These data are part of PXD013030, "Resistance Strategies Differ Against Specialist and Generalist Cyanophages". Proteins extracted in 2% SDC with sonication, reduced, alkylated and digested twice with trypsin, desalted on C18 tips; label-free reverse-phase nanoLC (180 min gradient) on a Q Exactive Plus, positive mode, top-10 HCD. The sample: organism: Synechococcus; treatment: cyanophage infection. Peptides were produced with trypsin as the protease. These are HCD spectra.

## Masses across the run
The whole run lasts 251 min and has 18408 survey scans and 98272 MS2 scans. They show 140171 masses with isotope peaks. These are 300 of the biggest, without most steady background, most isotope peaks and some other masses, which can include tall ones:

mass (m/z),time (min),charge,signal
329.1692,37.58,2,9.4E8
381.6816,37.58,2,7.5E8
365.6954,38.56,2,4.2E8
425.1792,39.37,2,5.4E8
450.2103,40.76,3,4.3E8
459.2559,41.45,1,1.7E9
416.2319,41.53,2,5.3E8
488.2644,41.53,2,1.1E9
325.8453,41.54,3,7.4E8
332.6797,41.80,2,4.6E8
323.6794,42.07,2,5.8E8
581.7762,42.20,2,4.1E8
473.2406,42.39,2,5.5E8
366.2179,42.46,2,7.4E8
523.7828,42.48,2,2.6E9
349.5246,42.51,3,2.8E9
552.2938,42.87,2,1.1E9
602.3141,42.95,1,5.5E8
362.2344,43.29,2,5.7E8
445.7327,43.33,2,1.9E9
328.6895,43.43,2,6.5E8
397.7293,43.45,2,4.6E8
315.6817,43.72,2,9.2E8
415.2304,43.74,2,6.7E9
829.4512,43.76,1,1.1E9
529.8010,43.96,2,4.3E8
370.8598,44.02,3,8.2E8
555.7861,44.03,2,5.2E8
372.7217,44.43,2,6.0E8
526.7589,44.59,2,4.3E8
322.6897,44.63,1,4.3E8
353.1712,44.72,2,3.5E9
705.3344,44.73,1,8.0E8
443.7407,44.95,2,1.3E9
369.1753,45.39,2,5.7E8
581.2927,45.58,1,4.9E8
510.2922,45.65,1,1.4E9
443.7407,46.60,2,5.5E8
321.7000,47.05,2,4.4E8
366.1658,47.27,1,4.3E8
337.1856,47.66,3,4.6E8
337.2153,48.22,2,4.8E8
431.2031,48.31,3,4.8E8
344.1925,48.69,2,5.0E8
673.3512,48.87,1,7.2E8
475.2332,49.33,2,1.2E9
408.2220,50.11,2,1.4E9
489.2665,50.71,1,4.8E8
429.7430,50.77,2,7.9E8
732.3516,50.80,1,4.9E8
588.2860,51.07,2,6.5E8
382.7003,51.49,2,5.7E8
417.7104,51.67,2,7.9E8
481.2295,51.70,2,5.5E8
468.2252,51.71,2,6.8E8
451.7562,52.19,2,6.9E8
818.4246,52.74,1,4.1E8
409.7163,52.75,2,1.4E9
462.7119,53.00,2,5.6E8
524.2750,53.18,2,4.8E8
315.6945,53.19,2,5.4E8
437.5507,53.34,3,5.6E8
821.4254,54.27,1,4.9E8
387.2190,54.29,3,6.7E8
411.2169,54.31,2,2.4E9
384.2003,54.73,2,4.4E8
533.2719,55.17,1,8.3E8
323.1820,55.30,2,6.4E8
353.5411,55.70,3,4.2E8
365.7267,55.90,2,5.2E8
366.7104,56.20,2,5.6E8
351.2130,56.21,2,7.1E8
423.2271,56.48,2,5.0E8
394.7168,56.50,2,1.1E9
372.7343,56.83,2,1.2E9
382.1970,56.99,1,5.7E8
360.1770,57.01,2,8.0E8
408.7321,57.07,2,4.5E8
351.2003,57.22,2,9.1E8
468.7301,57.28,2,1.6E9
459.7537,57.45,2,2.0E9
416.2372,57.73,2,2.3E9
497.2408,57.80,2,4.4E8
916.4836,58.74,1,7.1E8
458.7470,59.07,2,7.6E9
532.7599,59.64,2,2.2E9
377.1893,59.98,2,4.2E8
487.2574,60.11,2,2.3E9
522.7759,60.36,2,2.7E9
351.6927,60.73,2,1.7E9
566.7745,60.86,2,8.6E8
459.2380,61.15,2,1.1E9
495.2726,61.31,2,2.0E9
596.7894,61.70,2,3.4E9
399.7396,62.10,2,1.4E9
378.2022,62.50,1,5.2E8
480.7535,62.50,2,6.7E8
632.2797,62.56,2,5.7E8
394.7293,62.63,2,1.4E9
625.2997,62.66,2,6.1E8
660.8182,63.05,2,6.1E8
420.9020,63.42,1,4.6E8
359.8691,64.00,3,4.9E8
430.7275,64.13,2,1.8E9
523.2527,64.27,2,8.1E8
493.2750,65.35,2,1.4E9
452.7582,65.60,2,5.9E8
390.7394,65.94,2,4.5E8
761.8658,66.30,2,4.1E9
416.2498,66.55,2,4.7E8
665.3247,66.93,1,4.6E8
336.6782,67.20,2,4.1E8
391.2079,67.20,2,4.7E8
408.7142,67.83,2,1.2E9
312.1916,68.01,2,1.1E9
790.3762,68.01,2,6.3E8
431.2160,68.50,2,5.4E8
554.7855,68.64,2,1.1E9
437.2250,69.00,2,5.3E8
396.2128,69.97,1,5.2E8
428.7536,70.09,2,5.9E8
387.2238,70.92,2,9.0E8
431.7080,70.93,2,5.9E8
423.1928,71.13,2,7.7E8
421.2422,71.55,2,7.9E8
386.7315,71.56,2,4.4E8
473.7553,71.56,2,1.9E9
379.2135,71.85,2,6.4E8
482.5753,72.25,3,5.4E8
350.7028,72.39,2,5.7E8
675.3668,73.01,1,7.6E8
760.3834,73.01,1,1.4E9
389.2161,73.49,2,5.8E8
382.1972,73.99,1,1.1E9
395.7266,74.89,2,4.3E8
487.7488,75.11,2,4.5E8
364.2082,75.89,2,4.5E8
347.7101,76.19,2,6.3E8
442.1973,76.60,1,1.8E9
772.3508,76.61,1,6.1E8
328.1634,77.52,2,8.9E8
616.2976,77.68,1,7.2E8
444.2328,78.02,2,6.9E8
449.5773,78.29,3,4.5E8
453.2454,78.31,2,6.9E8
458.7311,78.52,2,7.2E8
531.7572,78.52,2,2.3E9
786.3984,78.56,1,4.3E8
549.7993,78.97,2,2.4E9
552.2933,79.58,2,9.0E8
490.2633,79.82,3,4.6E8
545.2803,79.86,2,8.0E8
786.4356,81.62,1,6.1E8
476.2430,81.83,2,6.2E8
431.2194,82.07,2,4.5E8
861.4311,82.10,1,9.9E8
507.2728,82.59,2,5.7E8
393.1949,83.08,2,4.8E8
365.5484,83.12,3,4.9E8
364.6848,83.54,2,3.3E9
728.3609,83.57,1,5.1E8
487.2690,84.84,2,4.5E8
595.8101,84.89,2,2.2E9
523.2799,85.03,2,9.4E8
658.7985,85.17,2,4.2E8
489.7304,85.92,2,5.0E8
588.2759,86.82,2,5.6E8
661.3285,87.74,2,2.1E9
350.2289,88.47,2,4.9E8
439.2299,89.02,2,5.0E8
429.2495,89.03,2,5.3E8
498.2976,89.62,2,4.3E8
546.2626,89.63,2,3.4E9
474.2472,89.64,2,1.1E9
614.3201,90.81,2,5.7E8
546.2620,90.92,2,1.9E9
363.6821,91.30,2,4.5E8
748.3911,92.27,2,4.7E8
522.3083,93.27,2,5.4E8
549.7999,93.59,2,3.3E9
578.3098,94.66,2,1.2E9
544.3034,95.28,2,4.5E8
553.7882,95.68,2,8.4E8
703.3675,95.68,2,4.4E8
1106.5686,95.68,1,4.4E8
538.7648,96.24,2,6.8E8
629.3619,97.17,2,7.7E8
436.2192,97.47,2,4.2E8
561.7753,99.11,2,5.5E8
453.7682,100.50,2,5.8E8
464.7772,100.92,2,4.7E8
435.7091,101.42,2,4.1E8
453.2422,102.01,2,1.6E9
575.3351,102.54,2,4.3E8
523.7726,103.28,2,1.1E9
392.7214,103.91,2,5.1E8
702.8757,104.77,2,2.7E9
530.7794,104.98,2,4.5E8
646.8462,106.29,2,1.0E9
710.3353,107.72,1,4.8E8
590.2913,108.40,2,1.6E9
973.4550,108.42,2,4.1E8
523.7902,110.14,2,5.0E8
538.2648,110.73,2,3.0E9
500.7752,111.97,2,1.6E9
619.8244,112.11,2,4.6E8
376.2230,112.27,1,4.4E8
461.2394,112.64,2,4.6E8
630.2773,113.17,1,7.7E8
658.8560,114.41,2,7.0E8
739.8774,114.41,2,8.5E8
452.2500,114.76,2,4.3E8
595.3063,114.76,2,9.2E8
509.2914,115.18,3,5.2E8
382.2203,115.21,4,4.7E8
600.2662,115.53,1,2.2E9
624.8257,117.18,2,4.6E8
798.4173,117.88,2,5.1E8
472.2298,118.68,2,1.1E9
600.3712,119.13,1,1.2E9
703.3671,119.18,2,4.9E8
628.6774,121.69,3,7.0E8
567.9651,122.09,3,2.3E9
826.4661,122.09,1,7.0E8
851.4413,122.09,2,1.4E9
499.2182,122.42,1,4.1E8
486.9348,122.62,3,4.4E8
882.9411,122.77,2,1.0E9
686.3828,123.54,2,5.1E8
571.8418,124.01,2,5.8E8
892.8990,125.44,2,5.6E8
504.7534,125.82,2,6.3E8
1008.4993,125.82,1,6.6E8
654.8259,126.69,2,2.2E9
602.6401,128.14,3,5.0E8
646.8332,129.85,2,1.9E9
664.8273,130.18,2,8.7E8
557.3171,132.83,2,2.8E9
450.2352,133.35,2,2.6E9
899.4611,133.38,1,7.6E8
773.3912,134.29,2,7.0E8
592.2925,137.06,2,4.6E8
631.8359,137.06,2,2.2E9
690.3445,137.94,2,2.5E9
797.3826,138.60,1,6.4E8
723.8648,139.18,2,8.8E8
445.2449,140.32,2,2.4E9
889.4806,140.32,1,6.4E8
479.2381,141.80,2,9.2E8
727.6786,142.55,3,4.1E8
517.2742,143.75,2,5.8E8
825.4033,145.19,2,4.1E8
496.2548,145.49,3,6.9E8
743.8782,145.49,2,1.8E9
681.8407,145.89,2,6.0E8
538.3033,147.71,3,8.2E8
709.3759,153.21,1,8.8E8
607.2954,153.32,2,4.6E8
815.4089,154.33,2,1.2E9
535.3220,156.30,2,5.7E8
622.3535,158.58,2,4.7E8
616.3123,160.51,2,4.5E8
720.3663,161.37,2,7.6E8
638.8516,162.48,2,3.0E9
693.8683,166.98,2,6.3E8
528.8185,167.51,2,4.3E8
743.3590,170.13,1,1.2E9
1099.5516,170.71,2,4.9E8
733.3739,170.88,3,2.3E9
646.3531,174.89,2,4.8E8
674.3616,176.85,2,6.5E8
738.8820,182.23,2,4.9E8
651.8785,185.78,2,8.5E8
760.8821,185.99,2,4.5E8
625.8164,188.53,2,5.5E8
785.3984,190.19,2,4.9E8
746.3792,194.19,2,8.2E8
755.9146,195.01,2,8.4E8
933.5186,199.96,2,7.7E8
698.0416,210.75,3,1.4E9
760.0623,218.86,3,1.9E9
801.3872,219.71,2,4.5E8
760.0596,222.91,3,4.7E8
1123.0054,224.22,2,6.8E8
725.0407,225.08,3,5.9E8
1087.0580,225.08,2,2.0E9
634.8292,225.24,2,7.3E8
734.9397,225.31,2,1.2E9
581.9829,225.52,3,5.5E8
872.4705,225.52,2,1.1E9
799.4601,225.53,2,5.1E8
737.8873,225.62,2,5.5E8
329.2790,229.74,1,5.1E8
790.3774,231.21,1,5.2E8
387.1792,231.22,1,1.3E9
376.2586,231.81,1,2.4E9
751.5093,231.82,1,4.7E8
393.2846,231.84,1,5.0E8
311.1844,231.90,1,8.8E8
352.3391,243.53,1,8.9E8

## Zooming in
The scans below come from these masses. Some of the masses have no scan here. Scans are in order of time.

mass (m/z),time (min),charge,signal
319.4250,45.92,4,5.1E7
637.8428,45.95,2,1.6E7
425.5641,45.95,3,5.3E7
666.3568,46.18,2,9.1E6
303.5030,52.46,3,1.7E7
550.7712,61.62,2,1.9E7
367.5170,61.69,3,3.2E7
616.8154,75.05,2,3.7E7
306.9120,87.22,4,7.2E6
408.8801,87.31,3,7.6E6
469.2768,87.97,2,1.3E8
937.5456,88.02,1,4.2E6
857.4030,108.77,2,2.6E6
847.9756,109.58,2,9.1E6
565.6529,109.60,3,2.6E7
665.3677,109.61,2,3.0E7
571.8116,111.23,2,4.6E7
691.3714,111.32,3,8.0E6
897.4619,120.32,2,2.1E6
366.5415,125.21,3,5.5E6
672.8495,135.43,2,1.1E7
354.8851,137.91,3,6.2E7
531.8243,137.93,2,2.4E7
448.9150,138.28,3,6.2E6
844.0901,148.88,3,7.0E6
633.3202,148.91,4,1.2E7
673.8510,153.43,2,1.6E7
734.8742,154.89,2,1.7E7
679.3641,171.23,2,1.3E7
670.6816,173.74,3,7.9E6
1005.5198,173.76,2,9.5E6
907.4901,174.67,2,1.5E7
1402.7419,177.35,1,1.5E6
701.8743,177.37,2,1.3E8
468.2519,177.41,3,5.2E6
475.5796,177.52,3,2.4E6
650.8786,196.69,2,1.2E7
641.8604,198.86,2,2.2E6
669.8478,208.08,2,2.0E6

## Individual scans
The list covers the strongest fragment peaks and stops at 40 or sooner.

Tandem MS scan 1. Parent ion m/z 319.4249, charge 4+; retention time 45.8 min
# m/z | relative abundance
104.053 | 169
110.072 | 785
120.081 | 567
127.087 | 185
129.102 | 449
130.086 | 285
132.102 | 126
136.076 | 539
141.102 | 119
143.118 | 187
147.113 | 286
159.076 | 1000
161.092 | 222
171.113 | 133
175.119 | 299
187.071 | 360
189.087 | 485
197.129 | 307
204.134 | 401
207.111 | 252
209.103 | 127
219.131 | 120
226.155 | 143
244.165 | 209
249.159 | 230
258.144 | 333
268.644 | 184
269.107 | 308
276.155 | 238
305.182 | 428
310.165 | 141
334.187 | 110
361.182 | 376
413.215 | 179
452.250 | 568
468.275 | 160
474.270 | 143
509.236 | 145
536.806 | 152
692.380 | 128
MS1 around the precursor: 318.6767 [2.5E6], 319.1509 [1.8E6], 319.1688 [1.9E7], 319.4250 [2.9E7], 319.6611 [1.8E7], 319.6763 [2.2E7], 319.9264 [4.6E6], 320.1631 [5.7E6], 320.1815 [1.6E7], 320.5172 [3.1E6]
Peptide candidates:
1. AMHAVIDRHPK (90%)
Fragment annotation: H immonium 110.072; y1-H2O 129.102; y1 147.113; y1-NH3 130.086; y2 244.165; M immonium 104.053; y8^2 468.275; y9^2 536.806; y2-H2O 226.155

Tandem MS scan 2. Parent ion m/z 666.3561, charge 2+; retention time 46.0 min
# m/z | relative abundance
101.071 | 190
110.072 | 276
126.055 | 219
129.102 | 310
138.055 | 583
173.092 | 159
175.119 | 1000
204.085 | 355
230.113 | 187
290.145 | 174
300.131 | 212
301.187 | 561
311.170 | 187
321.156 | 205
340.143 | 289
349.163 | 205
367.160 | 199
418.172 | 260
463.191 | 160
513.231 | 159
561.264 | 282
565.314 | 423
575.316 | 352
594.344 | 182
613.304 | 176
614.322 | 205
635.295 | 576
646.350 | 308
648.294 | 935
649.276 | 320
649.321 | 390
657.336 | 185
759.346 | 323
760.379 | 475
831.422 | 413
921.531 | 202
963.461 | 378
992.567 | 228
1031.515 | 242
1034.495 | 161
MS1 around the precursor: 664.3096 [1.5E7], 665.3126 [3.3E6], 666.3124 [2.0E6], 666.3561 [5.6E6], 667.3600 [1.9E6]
Peptide candidates: unknown

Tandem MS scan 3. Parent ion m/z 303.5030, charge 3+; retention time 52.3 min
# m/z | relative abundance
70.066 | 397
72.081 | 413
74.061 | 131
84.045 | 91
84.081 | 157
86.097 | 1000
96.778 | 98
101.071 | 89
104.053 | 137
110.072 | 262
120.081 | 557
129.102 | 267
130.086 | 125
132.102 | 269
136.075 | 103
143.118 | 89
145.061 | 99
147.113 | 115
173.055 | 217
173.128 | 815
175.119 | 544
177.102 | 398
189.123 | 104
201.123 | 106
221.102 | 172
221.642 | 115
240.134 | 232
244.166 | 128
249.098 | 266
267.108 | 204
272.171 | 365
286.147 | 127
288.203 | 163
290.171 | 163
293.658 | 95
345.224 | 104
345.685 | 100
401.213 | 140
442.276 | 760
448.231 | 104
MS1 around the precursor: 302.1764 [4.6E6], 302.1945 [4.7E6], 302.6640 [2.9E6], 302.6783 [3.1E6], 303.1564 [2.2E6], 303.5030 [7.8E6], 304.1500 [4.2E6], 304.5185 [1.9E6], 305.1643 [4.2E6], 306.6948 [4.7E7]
Peptide candidates:
1. SIEHPAVR (98%)
Fragment annotation: L/I immonium 86.097; a2 173.128; y4 442.276; y1 175.119; V immonium 72.081; P immonium 70.066; internal EH-H2O 249.098; H immonium 110.072; internal EH 267.108; y5^2 290.171; y4^2 221.642; b2 201.123; y3 345.224; y6-H2O^2 345.685; E-H2O immonium 84.045

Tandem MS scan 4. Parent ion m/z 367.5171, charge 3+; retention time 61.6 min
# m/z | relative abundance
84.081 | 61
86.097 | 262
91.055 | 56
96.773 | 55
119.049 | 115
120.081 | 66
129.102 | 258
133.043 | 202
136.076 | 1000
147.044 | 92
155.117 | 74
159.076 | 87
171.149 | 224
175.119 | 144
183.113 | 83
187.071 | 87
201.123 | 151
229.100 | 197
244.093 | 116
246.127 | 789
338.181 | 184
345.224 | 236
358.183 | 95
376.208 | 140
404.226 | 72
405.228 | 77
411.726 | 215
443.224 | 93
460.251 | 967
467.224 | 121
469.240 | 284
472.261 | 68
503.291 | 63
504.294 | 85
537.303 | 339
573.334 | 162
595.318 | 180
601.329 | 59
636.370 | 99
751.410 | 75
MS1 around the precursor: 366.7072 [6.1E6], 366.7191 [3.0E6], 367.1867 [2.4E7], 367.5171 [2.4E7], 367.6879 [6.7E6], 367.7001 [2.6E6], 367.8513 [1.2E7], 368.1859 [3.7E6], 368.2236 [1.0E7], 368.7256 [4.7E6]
Peptide candidates:
1. YDAGVKEYR (99%)
Fragment annotation: Y immonium 136.076; y8^2 469.240; y7^2 411.726; y2 338.181; y4 595.318; y1 175.119; y6^2 376.208; y3 467.224; internal DAG 244.093; y6 751.410; K-NH3 immonium 84.081

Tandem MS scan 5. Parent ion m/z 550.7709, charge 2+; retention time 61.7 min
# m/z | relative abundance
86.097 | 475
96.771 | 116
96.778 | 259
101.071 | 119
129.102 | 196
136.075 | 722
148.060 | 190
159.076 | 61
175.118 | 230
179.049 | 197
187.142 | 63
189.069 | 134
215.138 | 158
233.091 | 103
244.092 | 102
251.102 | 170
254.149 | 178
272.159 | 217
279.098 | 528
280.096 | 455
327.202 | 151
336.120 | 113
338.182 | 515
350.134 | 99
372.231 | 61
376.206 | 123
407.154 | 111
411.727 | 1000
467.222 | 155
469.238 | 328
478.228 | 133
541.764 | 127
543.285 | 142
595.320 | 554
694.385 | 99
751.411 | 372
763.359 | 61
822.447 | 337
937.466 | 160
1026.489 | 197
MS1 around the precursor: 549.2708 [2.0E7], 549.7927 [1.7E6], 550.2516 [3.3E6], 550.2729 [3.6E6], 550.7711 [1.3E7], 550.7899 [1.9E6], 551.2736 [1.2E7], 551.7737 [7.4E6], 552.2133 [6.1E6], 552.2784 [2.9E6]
The same neutral mass as scan 4, in a different charge state and at about the same time. Shared peaks include that scan's y1, y2, y3, y4, y6, y6^2, y7^2 and y8^2.
Peptide candidates:
1. YDAGVKEYR (99%)
Fragment annotation: y7^2 411.727; Y immonium 136.075; y4 595.320; b2 279.098; y2 338.182; y6 751.411; y7 822.447; y8^2 469.238; y1 175.118; a2 251.102; y8 937.466; y3 467.222; precursor-H2O^2 541.764; y6^2 376.206; b4 407.154; internal DAG 244.092; b3 350.134; y5 694.385; b7 763.359

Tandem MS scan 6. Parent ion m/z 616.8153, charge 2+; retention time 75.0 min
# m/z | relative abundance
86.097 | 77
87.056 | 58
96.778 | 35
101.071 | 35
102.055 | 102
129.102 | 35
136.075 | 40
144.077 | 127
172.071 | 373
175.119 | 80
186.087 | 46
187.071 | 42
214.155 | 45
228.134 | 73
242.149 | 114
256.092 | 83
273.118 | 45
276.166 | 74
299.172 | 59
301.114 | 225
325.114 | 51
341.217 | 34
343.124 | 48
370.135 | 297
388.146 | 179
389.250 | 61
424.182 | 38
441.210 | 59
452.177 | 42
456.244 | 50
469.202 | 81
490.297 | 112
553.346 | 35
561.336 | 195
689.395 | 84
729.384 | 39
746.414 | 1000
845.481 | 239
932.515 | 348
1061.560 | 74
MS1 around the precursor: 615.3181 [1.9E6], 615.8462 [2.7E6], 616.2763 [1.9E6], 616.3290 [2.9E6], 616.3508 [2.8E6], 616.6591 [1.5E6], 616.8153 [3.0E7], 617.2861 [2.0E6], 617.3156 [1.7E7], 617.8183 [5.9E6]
Peptide candidates:
1. [+57.0215]-GGESVGQATLTR (75%)
2. something unlisted (25%)
Fragment annotation: y7 746.414; b2 172.071; y9 932.515; b4-H2O 370.135; y8 845.481; b3 301.114; y5 561.336; b4 388.146; a2 144.077; y4 490.297; E immonium 102.055; y6 689.395; b5-H2O 469.202; y1 175.119; L/I immonium 86.097; y2 276.166; y10 1061.560; y3 389.250; a1 87.056; internal GQ 186.087; a3 273.118; internal GE 187.071; y7-NH3 729.384; Q immonium 101.071

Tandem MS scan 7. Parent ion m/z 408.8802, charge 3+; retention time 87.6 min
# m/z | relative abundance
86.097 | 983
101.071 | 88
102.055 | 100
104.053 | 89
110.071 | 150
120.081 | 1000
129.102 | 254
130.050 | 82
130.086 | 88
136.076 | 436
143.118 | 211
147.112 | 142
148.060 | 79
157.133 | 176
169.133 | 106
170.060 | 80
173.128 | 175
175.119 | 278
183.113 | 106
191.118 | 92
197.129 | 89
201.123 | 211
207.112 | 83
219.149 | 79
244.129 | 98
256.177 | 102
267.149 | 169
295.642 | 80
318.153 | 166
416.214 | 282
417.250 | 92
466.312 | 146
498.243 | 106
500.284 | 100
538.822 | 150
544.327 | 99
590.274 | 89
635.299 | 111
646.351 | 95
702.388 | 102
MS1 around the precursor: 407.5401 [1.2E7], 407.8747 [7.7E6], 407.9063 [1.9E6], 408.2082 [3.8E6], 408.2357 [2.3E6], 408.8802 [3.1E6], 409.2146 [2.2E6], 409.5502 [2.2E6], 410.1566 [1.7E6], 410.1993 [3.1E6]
Peptide candidates:
1. FFVPVHGEHR (90%)
Fragment annotation: F immonium 120.081; y7^2 416.214; y1 175.119; a2 267.149; y5^2 318.153; H immonium 110.071; y5 635.299; y4 498.243; E immonium 102.055

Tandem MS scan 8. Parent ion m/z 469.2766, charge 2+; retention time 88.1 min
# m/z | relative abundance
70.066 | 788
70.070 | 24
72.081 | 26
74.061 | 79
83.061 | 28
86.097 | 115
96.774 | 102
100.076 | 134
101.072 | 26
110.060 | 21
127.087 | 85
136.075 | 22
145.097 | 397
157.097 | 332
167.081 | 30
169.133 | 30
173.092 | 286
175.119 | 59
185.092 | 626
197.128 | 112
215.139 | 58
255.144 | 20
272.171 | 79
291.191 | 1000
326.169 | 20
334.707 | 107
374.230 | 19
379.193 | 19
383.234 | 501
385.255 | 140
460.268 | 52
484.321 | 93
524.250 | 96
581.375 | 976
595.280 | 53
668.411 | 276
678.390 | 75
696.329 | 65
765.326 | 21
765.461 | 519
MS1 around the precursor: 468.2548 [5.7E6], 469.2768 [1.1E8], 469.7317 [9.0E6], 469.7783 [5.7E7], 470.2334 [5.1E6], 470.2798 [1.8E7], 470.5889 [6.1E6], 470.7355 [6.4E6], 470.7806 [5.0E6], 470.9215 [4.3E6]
Peptide candidates:
1. ATPSPVLPR (99%)
Fragment annotation: y5^2 291.191; y5 581.375; P immonium 70.066; internal PS 185.092; y7 765.461; y7^2 383.234; a2 145.097; internal PS-CO 157.097; b2 173.092; y6 668.411; y3 385.255; L/I immonium 86.097; internal PV 197.128; y6^2 334.707; y4 484.321; y2 272.171; T immonium 74.061; y1 175.119; precursor-H2O^2 460.268; internal PS-H2O 167.081; internal PV-CO 169.133; V immonium 72.081; y2-NH3 255.144; y7-H2O^2 374.230

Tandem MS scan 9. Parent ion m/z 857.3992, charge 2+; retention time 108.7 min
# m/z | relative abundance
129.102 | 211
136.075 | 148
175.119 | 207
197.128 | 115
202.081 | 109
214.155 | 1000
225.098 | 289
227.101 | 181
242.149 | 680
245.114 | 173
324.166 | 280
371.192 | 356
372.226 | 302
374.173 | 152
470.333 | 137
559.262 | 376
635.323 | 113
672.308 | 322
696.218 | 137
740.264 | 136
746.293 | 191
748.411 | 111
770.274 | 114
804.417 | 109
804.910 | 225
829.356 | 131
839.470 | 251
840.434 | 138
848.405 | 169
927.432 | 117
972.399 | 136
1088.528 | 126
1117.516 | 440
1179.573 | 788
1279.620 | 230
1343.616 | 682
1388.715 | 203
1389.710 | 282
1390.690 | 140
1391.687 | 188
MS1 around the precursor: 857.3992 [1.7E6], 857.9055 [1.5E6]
Peptide candidates:
1. [+57.0215]-ALEPEPGDM[+15.9949]LTDPQK (35%)
2. something unlisted (65%)
Fragment annotation: a2 214.155; y12 1343.616; b2 242.149; y10 1117.516; y10^2 559.262; b3 371.192; y12^2 672.308; y3 372.226; y12-CH4SO 1279.620; y1-H2O 129.102; internal EP 227.101

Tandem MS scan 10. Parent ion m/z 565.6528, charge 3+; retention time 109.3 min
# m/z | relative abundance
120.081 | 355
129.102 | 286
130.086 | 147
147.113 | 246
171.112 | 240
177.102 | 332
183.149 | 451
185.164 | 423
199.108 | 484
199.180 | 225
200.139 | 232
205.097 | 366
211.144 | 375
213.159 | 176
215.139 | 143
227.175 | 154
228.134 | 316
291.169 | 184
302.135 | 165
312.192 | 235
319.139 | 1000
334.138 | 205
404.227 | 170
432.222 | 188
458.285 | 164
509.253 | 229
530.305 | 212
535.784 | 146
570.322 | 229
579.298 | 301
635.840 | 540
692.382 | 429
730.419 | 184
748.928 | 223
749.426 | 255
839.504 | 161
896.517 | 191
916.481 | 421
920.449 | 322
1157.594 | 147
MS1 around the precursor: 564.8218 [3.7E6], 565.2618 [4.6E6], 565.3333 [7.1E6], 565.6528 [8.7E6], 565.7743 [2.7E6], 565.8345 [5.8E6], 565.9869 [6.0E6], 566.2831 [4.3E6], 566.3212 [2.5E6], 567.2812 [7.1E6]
Peptide candidates:
1. TPLIISGQVERPQEK (90%)
Fragment annotation: y11^2 635.840; b2 199.108; y12^2 692.382; y10^2 579.298; y1-H2O 129.102; y13^2 iso1 749.426; y1 147.113; a2 171.112; b3 312.192; y13^2 748.928; y10 1157.594; y1-NH3 130.086; y9^2 535.784

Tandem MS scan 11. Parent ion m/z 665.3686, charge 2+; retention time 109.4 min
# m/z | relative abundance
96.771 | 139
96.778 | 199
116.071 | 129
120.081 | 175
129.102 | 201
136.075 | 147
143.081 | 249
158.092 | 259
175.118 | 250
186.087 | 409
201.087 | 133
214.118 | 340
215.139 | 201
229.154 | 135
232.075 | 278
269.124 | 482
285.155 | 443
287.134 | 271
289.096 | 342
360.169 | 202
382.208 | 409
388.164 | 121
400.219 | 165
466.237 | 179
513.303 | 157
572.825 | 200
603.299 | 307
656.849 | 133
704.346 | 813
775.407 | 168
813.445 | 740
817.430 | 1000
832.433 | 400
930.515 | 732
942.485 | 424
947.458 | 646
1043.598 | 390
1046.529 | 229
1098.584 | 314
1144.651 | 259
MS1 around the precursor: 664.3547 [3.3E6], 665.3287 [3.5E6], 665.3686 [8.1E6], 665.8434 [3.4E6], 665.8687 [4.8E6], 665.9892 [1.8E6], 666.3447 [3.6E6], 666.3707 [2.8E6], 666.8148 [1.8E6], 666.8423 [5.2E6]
Peptide candidates:
1. NATLLITHYQR (70%)
2. NATILITHYQR (30%)
I/L variants: identical fragment masses.
Fragment annotation, assuming the first: y6 817.430; y5 704.346; y7 930.515; b3-H2O 269.124; b2 186.087; b4-H2O 382.208; y8 1043.598; y4 603.299; b3 287.134; a2 158.092; y9 1144.651; y1 175.118; internal TL 215.139; y9^2 572.825; y3 466.237; b4 400.219; b5 513.303; Y immonium 136.075; precursor-NH3^2 656.849

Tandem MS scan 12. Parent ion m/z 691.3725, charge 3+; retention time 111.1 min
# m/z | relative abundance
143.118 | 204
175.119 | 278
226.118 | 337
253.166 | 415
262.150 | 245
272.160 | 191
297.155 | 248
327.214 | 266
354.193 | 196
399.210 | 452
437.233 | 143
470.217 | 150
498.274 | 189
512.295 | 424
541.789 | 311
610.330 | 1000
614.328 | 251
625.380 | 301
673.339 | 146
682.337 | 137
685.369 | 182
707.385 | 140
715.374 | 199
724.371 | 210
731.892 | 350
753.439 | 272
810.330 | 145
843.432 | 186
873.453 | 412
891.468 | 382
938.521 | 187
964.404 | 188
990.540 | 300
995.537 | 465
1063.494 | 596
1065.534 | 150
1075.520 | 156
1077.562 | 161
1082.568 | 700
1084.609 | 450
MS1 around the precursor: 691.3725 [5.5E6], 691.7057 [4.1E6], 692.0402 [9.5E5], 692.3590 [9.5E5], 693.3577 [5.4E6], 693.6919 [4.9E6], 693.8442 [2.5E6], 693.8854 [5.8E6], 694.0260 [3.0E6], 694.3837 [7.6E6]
Peptide candidates:
1. [+57.0215]-LRPGEPPSVSGGQQLLHSR (70%)
2. something unlisted (30%)
Fragment annotation: b5 610.330; y10 1082.568; y9 995.537; y3 399.210; y4 512.295; y17^2 873.453; b8 891.468; y14^2 731.892; y10^2 541.789; y5 625.380; b9 990.540; y1 175.119; y6 753.439; b2 327.214; b5-NH3^2 297.155; y2 262.150; b14^2 724.371; a1 143.118; b6^2 354.193; y9^2 498.274; y8 938.521; precursor-H2O^3 685.369; b10 1077.562; y10-NH3 1065.534; b8-H2O^2 437.233; b6 707.385

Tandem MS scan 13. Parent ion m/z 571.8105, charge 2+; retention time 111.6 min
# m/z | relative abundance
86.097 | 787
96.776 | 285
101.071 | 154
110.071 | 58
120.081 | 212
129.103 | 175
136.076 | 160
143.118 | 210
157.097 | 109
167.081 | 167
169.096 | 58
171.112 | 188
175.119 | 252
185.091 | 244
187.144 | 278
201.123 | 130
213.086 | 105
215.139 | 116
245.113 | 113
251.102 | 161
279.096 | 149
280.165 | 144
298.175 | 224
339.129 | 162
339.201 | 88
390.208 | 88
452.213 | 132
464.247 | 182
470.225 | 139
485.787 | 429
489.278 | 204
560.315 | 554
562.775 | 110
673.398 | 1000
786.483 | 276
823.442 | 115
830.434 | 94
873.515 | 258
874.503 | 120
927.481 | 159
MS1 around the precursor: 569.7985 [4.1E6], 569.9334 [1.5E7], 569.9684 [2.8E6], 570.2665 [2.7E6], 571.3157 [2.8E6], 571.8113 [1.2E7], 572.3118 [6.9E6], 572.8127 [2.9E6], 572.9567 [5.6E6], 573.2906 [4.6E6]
Peptide candidates:
1. GDPSILAVNTR (65%)
2. GDPSIIAVNTR (30%)
I/L variants: identical fragment masses.
Fragment annotation, assuming the first: y6 673.398; L/I immonium 86.097; y5 560.315; y9^2 485.787; y7 786.483; y8 873.515; y1 175.119; internal PS 185.091; internal PSI 298.175; internal AV-CO 143.118; y4 489.278; internal AV 171.112; internal PS-H2O 167.081; b4-H2O 339.129; internal PSI-H2O 280.165; b5 470.225; b5-H2O 452.213; internal SI 201.123; internal PS-CO 157.097; internal DP 213.086; y3 390.208

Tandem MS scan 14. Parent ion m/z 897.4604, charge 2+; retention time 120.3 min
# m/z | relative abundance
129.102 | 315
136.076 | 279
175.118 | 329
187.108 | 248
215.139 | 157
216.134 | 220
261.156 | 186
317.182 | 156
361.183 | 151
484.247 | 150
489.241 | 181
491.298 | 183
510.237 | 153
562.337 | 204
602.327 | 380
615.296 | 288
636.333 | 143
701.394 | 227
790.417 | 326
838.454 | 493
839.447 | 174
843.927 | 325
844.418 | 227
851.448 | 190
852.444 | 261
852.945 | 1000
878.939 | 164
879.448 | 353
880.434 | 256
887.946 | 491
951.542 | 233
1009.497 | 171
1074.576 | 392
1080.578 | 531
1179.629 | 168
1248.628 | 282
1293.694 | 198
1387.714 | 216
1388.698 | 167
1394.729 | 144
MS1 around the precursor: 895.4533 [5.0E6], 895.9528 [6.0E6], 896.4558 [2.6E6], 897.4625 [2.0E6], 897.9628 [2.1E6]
Peptide candidates:
1. VDGQTNVEIHVLQGER (99%)
Fragment annotation: y9 1080.578; y7 838.454; y5 602.327; y1 175.118; y14^2 790.417; a2 187.108; y8 951.542; y6 701.394; y11 1293.694; y4 489.241; y10 1179.629; y3 361.183; y12 1394.729

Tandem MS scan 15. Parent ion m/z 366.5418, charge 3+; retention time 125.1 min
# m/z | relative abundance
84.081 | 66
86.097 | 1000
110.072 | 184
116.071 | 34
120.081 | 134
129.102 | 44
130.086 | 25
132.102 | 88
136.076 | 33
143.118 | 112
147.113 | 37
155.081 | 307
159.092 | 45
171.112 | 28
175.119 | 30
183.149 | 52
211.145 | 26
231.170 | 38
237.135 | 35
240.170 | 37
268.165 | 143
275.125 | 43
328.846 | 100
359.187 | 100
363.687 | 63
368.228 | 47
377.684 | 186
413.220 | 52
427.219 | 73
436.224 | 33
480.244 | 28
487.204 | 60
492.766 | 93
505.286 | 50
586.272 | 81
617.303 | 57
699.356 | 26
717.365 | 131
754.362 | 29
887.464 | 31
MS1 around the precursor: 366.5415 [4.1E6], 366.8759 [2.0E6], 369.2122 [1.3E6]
Peptide candidates:
1. LPGLPDHHVL (99%)
Fragment annotation: L/I immonium 86.097; internal PG 155.081; H immonium 110.072; b3 268.165; y6 717.365; internal GL-CO 143.118; y6^2 359.187; y9^3 328.846; y9^2 492.766; y1 132.102; internal PDHHV 586.272; internal PDHH 487.204; internal PGLPDH 617.303; a2 183.149; y4 505.286; y3 368.228; internal HH 275.125; y2 231.170; a3 240.170; internal HV 237.135; y8 887.464; internal GL 171.112; internal PGLPD 480.244; b2 211.145; y6-H2O 699.356

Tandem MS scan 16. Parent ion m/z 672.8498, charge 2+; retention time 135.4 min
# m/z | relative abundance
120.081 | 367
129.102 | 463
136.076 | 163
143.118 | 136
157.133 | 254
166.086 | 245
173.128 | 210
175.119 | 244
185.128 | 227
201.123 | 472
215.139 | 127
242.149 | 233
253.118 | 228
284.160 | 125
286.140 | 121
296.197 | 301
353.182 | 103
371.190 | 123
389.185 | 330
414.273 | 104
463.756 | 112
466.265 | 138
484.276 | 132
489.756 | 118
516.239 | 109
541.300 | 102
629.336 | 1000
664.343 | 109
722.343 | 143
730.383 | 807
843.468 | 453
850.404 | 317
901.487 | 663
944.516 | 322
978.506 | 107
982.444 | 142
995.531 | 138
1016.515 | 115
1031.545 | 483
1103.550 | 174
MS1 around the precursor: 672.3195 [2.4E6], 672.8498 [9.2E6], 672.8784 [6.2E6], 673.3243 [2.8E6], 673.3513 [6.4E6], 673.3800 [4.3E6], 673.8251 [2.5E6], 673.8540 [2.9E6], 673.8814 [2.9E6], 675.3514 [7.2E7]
Peptide candidates:
1. AGLSDPNRPIASF (80%)
2. something unlisted (20%)
Fragment annotation: y8 901.487; F immonium 120.081; y1 166.086; b3 242.149; y2 253.118; y10 1103.550; y9 1016.515

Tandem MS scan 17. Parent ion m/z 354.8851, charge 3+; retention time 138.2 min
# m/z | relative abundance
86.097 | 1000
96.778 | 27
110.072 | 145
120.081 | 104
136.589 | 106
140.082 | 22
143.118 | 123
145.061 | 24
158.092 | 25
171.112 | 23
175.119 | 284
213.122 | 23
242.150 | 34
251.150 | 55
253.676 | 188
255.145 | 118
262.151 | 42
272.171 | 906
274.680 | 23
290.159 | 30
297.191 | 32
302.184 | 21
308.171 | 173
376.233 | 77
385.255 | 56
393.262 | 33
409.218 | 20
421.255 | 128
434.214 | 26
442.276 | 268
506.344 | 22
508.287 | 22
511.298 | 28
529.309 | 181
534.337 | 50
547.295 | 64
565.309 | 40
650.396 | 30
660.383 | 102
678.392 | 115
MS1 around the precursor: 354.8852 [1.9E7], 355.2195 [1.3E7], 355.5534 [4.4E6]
Peptide candidates:
1. GLHLLSGLPR (99%)
Fragment annotation: L/I immonium 86.097; y2 272.171; y1 175.119; y4 442.276; y5 529.309; b3 308.171; H immonium 110.072; b4 421.255; a2 143.118; y2-NH3 255.145; b7 678.392; y2^2 136.589; b7-H2O 660.383; y3 385.255; internal LH 251.150; b5 534.337; a4 393.262; a7 650.396; b3-H2O 290.159; y5-H2O 511.298; y1-NH3 158.092; internal SG 145.061; b2 171.112; a5 506.344; b6-H2O^2 302.184

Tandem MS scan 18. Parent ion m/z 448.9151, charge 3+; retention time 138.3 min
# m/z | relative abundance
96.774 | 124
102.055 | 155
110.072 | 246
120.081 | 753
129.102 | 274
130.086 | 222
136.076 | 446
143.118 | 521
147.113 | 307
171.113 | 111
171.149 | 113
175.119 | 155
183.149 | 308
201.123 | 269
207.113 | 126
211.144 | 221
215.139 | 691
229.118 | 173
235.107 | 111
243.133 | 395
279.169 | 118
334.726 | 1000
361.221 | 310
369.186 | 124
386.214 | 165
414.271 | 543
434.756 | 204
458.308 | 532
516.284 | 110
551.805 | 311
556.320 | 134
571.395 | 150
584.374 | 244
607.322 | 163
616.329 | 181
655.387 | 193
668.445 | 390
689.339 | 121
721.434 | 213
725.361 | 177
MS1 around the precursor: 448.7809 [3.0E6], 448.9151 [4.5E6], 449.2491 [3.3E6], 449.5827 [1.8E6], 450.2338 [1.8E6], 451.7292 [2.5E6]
Peptide candidates:
1. LEAYFHAVPGLK (50%)
2. LEAYFHAVPGIK (50%)
I/L variants: identical fragment masses.
Fragment annotation, assuming the first: F immonium 120.081; a2 215.139; y4 414.271; internal AV-CO 143.118; Y immonium 136.076; b2 243.133; y10^2 551.805; y7^2 361.221; y1 147.113; y1-H2O 129.102; H immonium 110.072; y6 584.374; y1-NH3 130.086; y7 721.434; y8^2 434.756; y11^2 616.329; y11-H2O^2 607.322; E immonium 102.055; internal AY-CO 207.113; internal AY 235.107; internal AV 171.113; y9^2 516.284

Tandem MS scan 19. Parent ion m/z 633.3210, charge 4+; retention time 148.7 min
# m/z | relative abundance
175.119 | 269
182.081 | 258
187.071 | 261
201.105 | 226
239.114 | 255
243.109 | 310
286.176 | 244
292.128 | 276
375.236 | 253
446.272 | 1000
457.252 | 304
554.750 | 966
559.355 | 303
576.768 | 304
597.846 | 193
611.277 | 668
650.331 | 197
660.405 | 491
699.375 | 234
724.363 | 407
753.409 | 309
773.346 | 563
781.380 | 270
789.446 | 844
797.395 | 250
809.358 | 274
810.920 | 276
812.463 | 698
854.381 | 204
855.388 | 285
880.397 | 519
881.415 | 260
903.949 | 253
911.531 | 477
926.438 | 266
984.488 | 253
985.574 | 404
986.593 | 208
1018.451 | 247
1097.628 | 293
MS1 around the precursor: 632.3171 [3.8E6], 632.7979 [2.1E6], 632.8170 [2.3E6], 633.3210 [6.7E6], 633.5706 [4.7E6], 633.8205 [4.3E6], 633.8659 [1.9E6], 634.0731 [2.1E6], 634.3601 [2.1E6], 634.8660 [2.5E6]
Peptide candidates:
1. THDSIGLGEDGPTHQPVETIASLR (99%)
Fragment annotation: y4 446.272; y7 789.446; b6 611.277; b15^2 773.346; y6 660.405; b7 724.363; y9 985.574; y14^2 753.409; y5 559.355; y15^2 810.920; b8 781.380; y1 175.119; internal GE 187.071; b2 239.114; y3 375.236; y17^2 903.949; internal TIA 286.176

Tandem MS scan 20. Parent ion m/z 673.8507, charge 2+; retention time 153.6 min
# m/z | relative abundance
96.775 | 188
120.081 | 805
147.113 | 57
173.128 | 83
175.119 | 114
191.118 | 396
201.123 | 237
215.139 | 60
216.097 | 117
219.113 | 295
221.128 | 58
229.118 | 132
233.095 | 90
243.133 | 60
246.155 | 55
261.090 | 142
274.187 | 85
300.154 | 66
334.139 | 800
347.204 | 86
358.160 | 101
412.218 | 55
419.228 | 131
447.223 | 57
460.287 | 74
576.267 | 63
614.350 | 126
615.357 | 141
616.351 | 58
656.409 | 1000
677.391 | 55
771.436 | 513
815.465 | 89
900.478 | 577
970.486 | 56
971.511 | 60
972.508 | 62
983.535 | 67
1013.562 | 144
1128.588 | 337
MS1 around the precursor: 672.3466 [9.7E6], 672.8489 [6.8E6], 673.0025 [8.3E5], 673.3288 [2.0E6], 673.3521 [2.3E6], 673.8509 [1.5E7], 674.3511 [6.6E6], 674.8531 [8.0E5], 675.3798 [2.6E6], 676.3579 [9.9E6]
Peptide candidates:
1. FADLEDPVLTAR (99%)
Fragment annotation: y6 656.409; F immonium 120.081; b3 334.139; y8 900.478; y7 771.436; a2 191.118; y10 1128.588; b2 219.113; internal DL-CO 201.123; y9 1013.562; internal DL 229.118; a4 419.228; y1 175.119; internal DLE 358.160; y3 347.204; y4 460.287; internal ADL 300.154; b5 576.267; internal LE 243.133; internal LT 215.139; b4 447.223; y2 246.155

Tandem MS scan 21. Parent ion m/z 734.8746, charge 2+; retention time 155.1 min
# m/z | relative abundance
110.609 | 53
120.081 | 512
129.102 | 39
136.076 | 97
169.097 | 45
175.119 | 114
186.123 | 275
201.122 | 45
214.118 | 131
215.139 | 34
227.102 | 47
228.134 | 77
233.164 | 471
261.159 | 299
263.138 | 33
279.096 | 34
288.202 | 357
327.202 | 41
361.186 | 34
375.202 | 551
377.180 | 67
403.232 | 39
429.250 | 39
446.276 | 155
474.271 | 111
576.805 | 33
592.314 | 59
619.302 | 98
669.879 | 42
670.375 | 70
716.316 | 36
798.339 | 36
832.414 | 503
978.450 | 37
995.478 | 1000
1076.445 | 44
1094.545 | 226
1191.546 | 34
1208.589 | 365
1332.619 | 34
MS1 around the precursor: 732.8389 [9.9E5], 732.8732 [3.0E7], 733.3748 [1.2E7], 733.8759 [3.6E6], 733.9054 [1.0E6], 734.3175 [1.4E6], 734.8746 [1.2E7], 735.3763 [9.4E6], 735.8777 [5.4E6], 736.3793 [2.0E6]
Peptide candidates:
1. FLNVYVNSEDIR (99%)
Fragment annotation: y8 995.478; b3 375.202; F immonium 120.081; y7 832.414; a2 233.164; y10 1208.589; y2 288.202; b2 261.159; internal NV-CO 186.123; y9 1094.545; a4 446.276; internal NV 214.118; y1 175.119; b4 474.271; y5 619.302; Y immonium 136.076; internal LN 228.134; internal NVY 377.180; internal LNV 327.202; y3 403.232; y8-NH3 978.450; y6-NH3 716.316; internal VY 263.138

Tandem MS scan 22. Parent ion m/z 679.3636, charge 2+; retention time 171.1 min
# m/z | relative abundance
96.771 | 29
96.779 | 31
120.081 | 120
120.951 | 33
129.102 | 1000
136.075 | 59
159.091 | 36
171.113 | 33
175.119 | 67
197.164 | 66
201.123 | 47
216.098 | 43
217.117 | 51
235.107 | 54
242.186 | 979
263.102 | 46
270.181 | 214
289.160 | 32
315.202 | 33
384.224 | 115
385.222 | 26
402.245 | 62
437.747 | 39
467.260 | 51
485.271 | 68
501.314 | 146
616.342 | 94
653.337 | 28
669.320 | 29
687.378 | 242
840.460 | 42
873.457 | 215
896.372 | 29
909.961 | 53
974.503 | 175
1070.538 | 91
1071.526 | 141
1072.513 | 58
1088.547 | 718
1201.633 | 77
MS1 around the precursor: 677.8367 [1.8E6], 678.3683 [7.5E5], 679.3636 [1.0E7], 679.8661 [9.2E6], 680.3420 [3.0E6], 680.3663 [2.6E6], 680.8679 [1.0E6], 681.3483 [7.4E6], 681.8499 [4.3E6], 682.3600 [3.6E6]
Peptide candidates:
1. [+57.0215]-VINTWADVLNR (40%)
2. [+57.0215]-VLNTWADVLNR (40%)
3. something unlisted (20%)
I/L variants: identical fragment masses.
Fragment annotation, assuming the first: a1 129.102; a2 242.186; y9 1088.547; y6 687.378; y7 873.457; b2 270.181; y8 974.503; y4 501.314; y9-NH3 1071.526; b3 384.224; y5 616.342; y9-H2O 1070.538; y10 1201.633; b4 485.271; y1 175.119; y3 402.245; b4-H2O 467.260; internal NT 216.098; W immonium 159.091; y2 289.160; b5-H2O 653.337; y3-NH3 385.222

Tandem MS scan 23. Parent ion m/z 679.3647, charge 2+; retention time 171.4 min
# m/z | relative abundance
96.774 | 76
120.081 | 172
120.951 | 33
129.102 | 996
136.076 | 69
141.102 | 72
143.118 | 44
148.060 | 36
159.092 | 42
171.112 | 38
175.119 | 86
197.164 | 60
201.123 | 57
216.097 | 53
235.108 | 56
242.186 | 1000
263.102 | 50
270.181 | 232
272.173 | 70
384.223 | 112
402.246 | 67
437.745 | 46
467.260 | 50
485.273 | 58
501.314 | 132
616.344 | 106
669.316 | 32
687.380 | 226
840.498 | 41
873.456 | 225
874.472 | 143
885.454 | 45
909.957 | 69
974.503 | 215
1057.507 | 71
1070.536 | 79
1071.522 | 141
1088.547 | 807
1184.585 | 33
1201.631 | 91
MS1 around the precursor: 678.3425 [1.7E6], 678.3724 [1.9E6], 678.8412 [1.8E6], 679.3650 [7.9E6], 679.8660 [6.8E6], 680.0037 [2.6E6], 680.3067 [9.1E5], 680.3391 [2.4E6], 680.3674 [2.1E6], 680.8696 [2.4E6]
Peptide candidates:
1. [+57.0215]-VINTWADVLNR (40%)
2. [+57.0215]-VLNTWADVLNR (40%)
3. something unlisted (20%)
I/L variants: identical fragment masses.
Fragment annotation, assuming the first: a2 242.186; a1 129.102; y9 1088.547; b2 270.181; y6 687.380; y7 873.456; y8 974.503; y9-NH3 1071.522; y4 501.314; b3 384.223; y5 616.344; y10 1201.631; y1 175.119; y9-H2O 1070.536; y3 402.246; b4 485.273; internal NT 216.097; b4-H2O 467.260; W immonium 159.092

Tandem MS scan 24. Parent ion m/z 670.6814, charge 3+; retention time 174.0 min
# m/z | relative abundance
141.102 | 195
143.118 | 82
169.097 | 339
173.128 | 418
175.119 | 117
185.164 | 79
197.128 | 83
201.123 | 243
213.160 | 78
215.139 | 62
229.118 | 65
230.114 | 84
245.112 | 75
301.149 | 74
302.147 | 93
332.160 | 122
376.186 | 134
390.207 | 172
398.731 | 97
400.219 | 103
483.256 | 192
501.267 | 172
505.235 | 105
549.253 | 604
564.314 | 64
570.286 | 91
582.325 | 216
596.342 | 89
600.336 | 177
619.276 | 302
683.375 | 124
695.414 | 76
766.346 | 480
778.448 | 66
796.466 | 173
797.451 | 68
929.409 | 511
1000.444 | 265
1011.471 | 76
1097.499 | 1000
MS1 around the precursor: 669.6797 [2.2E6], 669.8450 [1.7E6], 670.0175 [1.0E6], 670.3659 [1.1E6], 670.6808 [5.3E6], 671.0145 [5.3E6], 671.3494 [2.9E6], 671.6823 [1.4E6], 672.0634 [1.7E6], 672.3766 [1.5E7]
Peptide candidates:
1. TVTQAVITVPAYFNDSQR (99%)
Fragment annotation: y9 1097.499; y9^2 549.253; y7 929.409; y6 766.346; a2 173.128; internal PA 169.097; y5 619.276; y8 1000.444; b2 201.123; b6-H2O 582.325; internal PA-CO 141.102; b5-H2O 483.256; b6 600.336; b5 501.267; y3 390.207; internal PAY 332.160; y1 175.119; y4 505.235; internal VTQA 400.219; internal TQ 230.114; internal VP 197.128; internal VI-CO 185.164; internal VI 213.160; b7-H2O 695.414; internal TQA 301.149; internal IT 215.139

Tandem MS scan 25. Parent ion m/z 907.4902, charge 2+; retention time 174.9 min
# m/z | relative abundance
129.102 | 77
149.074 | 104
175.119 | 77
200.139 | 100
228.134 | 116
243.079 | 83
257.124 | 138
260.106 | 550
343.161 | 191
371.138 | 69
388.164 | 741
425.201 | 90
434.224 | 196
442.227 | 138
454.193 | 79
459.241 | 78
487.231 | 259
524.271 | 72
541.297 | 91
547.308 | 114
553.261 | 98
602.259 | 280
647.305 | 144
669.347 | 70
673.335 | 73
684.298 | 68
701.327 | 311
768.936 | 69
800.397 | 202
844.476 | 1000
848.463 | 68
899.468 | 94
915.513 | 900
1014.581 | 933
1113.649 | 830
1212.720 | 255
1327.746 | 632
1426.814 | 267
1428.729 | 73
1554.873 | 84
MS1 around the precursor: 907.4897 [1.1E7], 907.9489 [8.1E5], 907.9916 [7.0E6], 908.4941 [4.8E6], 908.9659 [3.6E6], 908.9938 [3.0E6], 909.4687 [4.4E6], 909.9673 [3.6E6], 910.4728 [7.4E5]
Peptide candidates:
1. MQNVEVVVAPSLLTEGK (99%)
Fragment annotation: y8 844.476; y10 1014.581; y9 915.513; y11 1113.649; b2 260.106; b6 701.327; b5 602.259; y12 1212.720; b7 800.397; y4 434.224; internal NVE 343.161; internal NVEV 442.227; y5 547.308; b8 899.468; y15 1554.873; b2-NH3 243.079; y1-H2O 129.102; a6 673.335; y15-H2O^2 768.936; b6-NH3 684.298

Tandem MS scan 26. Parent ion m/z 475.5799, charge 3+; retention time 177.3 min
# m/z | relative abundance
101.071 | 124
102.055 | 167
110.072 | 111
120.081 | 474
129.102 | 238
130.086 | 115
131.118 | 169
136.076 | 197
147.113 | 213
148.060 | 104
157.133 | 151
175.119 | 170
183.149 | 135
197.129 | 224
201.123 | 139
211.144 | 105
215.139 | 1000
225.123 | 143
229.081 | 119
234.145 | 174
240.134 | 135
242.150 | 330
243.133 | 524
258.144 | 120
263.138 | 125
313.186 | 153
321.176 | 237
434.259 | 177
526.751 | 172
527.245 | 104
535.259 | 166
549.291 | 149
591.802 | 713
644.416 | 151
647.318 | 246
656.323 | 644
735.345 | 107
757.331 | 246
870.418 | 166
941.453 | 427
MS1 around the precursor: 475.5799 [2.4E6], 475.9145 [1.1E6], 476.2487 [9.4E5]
Peptide candidates:
1. LEIQALADDVTSK, carrying a sodium ion in place of a proton (+21.982 Da) at an undetermined site (90%)
Fragment annotation: a2 215.139; y11^2 591.802; y12^2 656.323; b2 243.133; y9 941.453; internal IQ 242.150; y7 757.331; y12-H2O^2 647.318; y1-H2O 129.102; y1 147.113; y4 434.259; y2 234.145; y10-NH3^2 526.751; E immonium 102.055; y10^2 535.259; y8 870.418; internal IQA 313.186; y5 549.291; b2-H2O 225.123; internal VT 201.123; Q immonium 101.071; y1-NH3 130.086

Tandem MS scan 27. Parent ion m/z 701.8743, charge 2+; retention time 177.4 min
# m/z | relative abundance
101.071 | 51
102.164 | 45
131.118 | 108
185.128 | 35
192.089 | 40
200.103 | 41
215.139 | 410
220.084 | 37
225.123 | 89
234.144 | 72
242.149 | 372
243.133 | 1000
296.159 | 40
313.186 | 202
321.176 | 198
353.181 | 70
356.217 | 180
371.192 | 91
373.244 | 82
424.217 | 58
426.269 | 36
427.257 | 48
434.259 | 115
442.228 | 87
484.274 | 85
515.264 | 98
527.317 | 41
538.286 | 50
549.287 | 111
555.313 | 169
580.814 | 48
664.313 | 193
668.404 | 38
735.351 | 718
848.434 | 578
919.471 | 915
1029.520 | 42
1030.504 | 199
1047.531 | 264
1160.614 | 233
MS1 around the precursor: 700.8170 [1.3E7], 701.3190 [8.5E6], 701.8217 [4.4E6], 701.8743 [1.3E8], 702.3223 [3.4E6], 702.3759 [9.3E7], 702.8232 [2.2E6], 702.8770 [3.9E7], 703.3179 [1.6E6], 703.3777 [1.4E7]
Against scan 26, this peptide measures about 21.98 Da lighter. The peaks in common include that scan's b2, y2, y4 and y5. Shifted by that mass, divided by the ion's charge: scan 26's y7 to 735.351, y8 to 848.434, y9 to 919.471, y11^2 to 580.814.
Peptide candidates:
1. LEIQALADDVTSK (99%)
Fragment annotation: b2 243.133; y9 919.471; y7 735.351; y8 848.434; a2 215.139; internal IQ 242.149; y10 1047.531; y11 1160.614; internal IQA 313.186; y10-NH3 1030.504; y6 664.313; b3 356.217; b5 555.313; y4 434.259; y5 549.287; y10-H2O^2 515.264; internal EIQ 371.192; b2-H2O 225.123; internal EIQA 442.228; b4 484.274; y2 234.144; internal EIQ-H2O 353.181; Q immonium 101.071; b5-NH3 538.286; y11^2 580.814; y10-H2O 1029.520; internal QA 200.103; a5 527.317; internal IQAL 426.269; internal AL 185.128

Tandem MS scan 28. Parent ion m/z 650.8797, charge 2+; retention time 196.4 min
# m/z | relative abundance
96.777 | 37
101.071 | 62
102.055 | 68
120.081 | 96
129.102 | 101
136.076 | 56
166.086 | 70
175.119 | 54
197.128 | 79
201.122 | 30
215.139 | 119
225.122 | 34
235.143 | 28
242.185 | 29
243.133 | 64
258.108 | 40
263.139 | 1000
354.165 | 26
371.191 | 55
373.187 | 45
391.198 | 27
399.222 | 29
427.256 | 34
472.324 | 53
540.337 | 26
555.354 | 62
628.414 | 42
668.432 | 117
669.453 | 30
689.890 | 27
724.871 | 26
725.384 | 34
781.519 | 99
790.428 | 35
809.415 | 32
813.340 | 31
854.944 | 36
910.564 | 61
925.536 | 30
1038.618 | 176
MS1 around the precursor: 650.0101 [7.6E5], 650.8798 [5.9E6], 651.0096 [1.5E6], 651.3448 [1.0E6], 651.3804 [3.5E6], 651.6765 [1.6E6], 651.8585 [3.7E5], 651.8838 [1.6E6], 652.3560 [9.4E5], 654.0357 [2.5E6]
Peptide candidates:
1. LKELALLEQPF (99%)
Fragment annotation: y2 263.139; b9 1038.618; internal EL-CO 215.139; b6 668.432; b7 781.519; F immonium 120.081; y1 166.086; E immonium 102.055; internal EL 243.133; Q immonium 101.071; b5 555.354; b8 910.564; internal LEQ 371.191; y3-H2O 373.187; internal EQ 258.108; internal ELAL 427.256; internal EL-H2O 225.122; b2 242.185; y3 391.198

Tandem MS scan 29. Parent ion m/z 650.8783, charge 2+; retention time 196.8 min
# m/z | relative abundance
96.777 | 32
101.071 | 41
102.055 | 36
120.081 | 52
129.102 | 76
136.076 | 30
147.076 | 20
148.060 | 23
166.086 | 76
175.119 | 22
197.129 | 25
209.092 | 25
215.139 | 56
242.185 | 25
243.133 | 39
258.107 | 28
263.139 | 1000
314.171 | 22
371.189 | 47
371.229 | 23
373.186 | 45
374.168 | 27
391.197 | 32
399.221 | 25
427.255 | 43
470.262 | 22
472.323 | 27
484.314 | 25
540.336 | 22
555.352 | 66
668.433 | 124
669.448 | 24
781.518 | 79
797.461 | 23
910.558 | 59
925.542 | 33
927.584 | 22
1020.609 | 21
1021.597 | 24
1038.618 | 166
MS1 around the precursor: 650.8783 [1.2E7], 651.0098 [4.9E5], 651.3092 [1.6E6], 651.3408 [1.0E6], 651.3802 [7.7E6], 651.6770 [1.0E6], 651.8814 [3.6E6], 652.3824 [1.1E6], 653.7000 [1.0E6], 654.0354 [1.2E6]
The same precursor as scan 28 and at about the same time. The peaks in common include scan 28's b5, b6, b7, b8, b9, y1, y2 and y3.
Peptide candidates:
1. LKELALLEQPF (99%)
Fragment annotation: y2 263.139; b9 1038.618; b6 668.433; b7 781.518; y1 166.086; b5 555.352; b8 910.558; internal EL-CO 215.139; F immonium 120.081; y3-H2O 373.186; internal ELAL 427.255; Q immonium 101.071; internal EL 243.133; E immonium 102.055; y3 391.197; internal EQ 258.107; y3-NH3 374.168; b2 242.185; b4 484.314; b9-NH3 1021.597; b3 371.229; internal ELA 314.171; b9-H2O 1020.609

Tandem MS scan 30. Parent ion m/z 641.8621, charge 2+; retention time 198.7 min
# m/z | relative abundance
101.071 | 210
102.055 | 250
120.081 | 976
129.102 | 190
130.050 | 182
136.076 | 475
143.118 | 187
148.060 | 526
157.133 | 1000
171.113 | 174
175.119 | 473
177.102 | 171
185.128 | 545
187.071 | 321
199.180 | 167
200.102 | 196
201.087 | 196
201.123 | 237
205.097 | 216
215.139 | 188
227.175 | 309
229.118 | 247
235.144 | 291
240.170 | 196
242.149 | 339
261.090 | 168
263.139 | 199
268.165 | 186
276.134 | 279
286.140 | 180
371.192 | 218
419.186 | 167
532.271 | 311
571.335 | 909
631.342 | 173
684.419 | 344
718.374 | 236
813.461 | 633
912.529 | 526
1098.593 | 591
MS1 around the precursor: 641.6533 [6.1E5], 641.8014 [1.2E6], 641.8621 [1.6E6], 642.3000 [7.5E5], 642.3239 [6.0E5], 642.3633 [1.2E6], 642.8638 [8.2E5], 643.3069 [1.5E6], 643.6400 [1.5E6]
Peptide candidates:
1. ALGEVEIPWIR (99%)
Fragment annotation: a2 157.133; y4 571.335; y6 813.461; y9 1098.593; b2 185.128; y7 912.529; y1 175.119; y5 684.419; b3 242.149; internal GE 187.071; E immonium 102.055; internal EV 229.118; internal EV-CO 201.123; b4 371.192; internal LG-CO 143.118; internal GEV 286.140; internal LG 171.113

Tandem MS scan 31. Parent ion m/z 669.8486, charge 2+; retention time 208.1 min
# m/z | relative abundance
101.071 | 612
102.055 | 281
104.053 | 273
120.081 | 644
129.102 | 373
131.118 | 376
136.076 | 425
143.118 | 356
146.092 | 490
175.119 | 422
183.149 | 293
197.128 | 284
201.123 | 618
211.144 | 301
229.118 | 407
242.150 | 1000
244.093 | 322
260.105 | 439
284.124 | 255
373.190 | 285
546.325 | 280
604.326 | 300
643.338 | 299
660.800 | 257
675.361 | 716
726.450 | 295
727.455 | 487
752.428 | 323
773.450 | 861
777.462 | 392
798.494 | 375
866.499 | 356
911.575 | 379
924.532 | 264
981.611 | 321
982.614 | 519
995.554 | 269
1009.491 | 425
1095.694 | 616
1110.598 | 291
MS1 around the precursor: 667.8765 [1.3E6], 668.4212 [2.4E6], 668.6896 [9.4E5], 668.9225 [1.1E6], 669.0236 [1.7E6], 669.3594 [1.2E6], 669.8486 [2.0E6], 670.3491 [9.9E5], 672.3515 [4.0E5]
Peptide candidates:
1. MPDAFFLVVGSR (99%)
Fragment annotation: F immonium 120.081; y1 175.119; y7 777.462; y11^2 604.326; y10 1110.598; M immonium 104.053; y8 924.532

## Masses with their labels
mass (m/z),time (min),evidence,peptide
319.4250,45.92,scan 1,AMHAVIDRHPK
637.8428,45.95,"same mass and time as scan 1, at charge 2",AMHAVIDRHPK
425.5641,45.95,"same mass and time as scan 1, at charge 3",AMHAVIDRHPK
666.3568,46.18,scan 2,unlabelled
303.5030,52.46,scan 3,SIEHPAVR
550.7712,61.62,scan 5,YDAGVKEYR
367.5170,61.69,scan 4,YDAGVKEYR
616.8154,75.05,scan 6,[+57.0215]-GGESVGQATLTR (uncertain)
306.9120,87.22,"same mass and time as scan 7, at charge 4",FFVPVHGEHR
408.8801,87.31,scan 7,FFVPVHGEHR
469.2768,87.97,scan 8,ATPSPVLPR
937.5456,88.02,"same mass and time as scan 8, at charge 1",ATPSPVLPR
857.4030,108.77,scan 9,[+57.0215]-ALEPEPGDM[+15.9949]LTDPQK (only a guess)
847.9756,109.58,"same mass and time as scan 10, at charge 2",TPLIISGQVERPQEK
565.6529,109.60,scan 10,TPLIISGQVERPQEK
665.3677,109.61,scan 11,NATLLITHYQR (I or L uncertain)
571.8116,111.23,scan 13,GDPSILAVNTR (I or L uncertain)
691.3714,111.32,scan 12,[+57.0215]-LRPGEPPSVSGGQQLLHSR (uncertain)
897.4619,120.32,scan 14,VDGQTNVEIHVLQGER
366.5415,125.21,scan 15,LPGLPDHHVL
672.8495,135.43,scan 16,AGLSDPNRPIASF (uncertain)
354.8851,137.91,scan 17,GLHLLSGLPR
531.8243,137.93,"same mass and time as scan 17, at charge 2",GLHLLSGLPR
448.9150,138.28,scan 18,LEAYFHAVPGLK (I or L uncertain)
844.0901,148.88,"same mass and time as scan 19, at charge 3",THDSIGLGEDGPTHQPVETIASLR
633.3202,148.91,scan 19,THDSIGLGEDGPTHQPVETIASLR
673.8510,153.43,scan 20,FADLEDPVLTAR
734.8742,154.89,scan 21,FLNVYVNSEDIR
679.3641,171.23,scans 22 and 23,[+57.0215]-VINTWADVLNR (only a guess)
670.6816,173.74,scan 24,TVTQAVITVPAYFNDSQR
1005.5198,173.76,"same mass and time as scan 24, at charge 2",TVTQAVITVPAYFNDSQR
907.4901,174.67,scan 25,MQNVEVVVAPSLLTEGK
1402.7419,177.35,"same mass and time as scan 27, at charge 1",LEIQALADDVTSK
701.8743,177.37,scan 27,LEIQALADDVTSK
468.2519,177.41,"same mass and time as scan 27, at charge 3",LEIQALADDVTSK
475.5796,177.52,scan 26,"LEIQALADDVTSK and a sodium ion in place of a proton (+21.982 Da), position not fixed by the fragments"
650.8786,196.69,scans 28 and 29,LKELALLEQPF
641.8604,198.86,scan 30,ALGEVEIPWIR
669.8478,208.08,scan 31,MPDAFFLVVGSR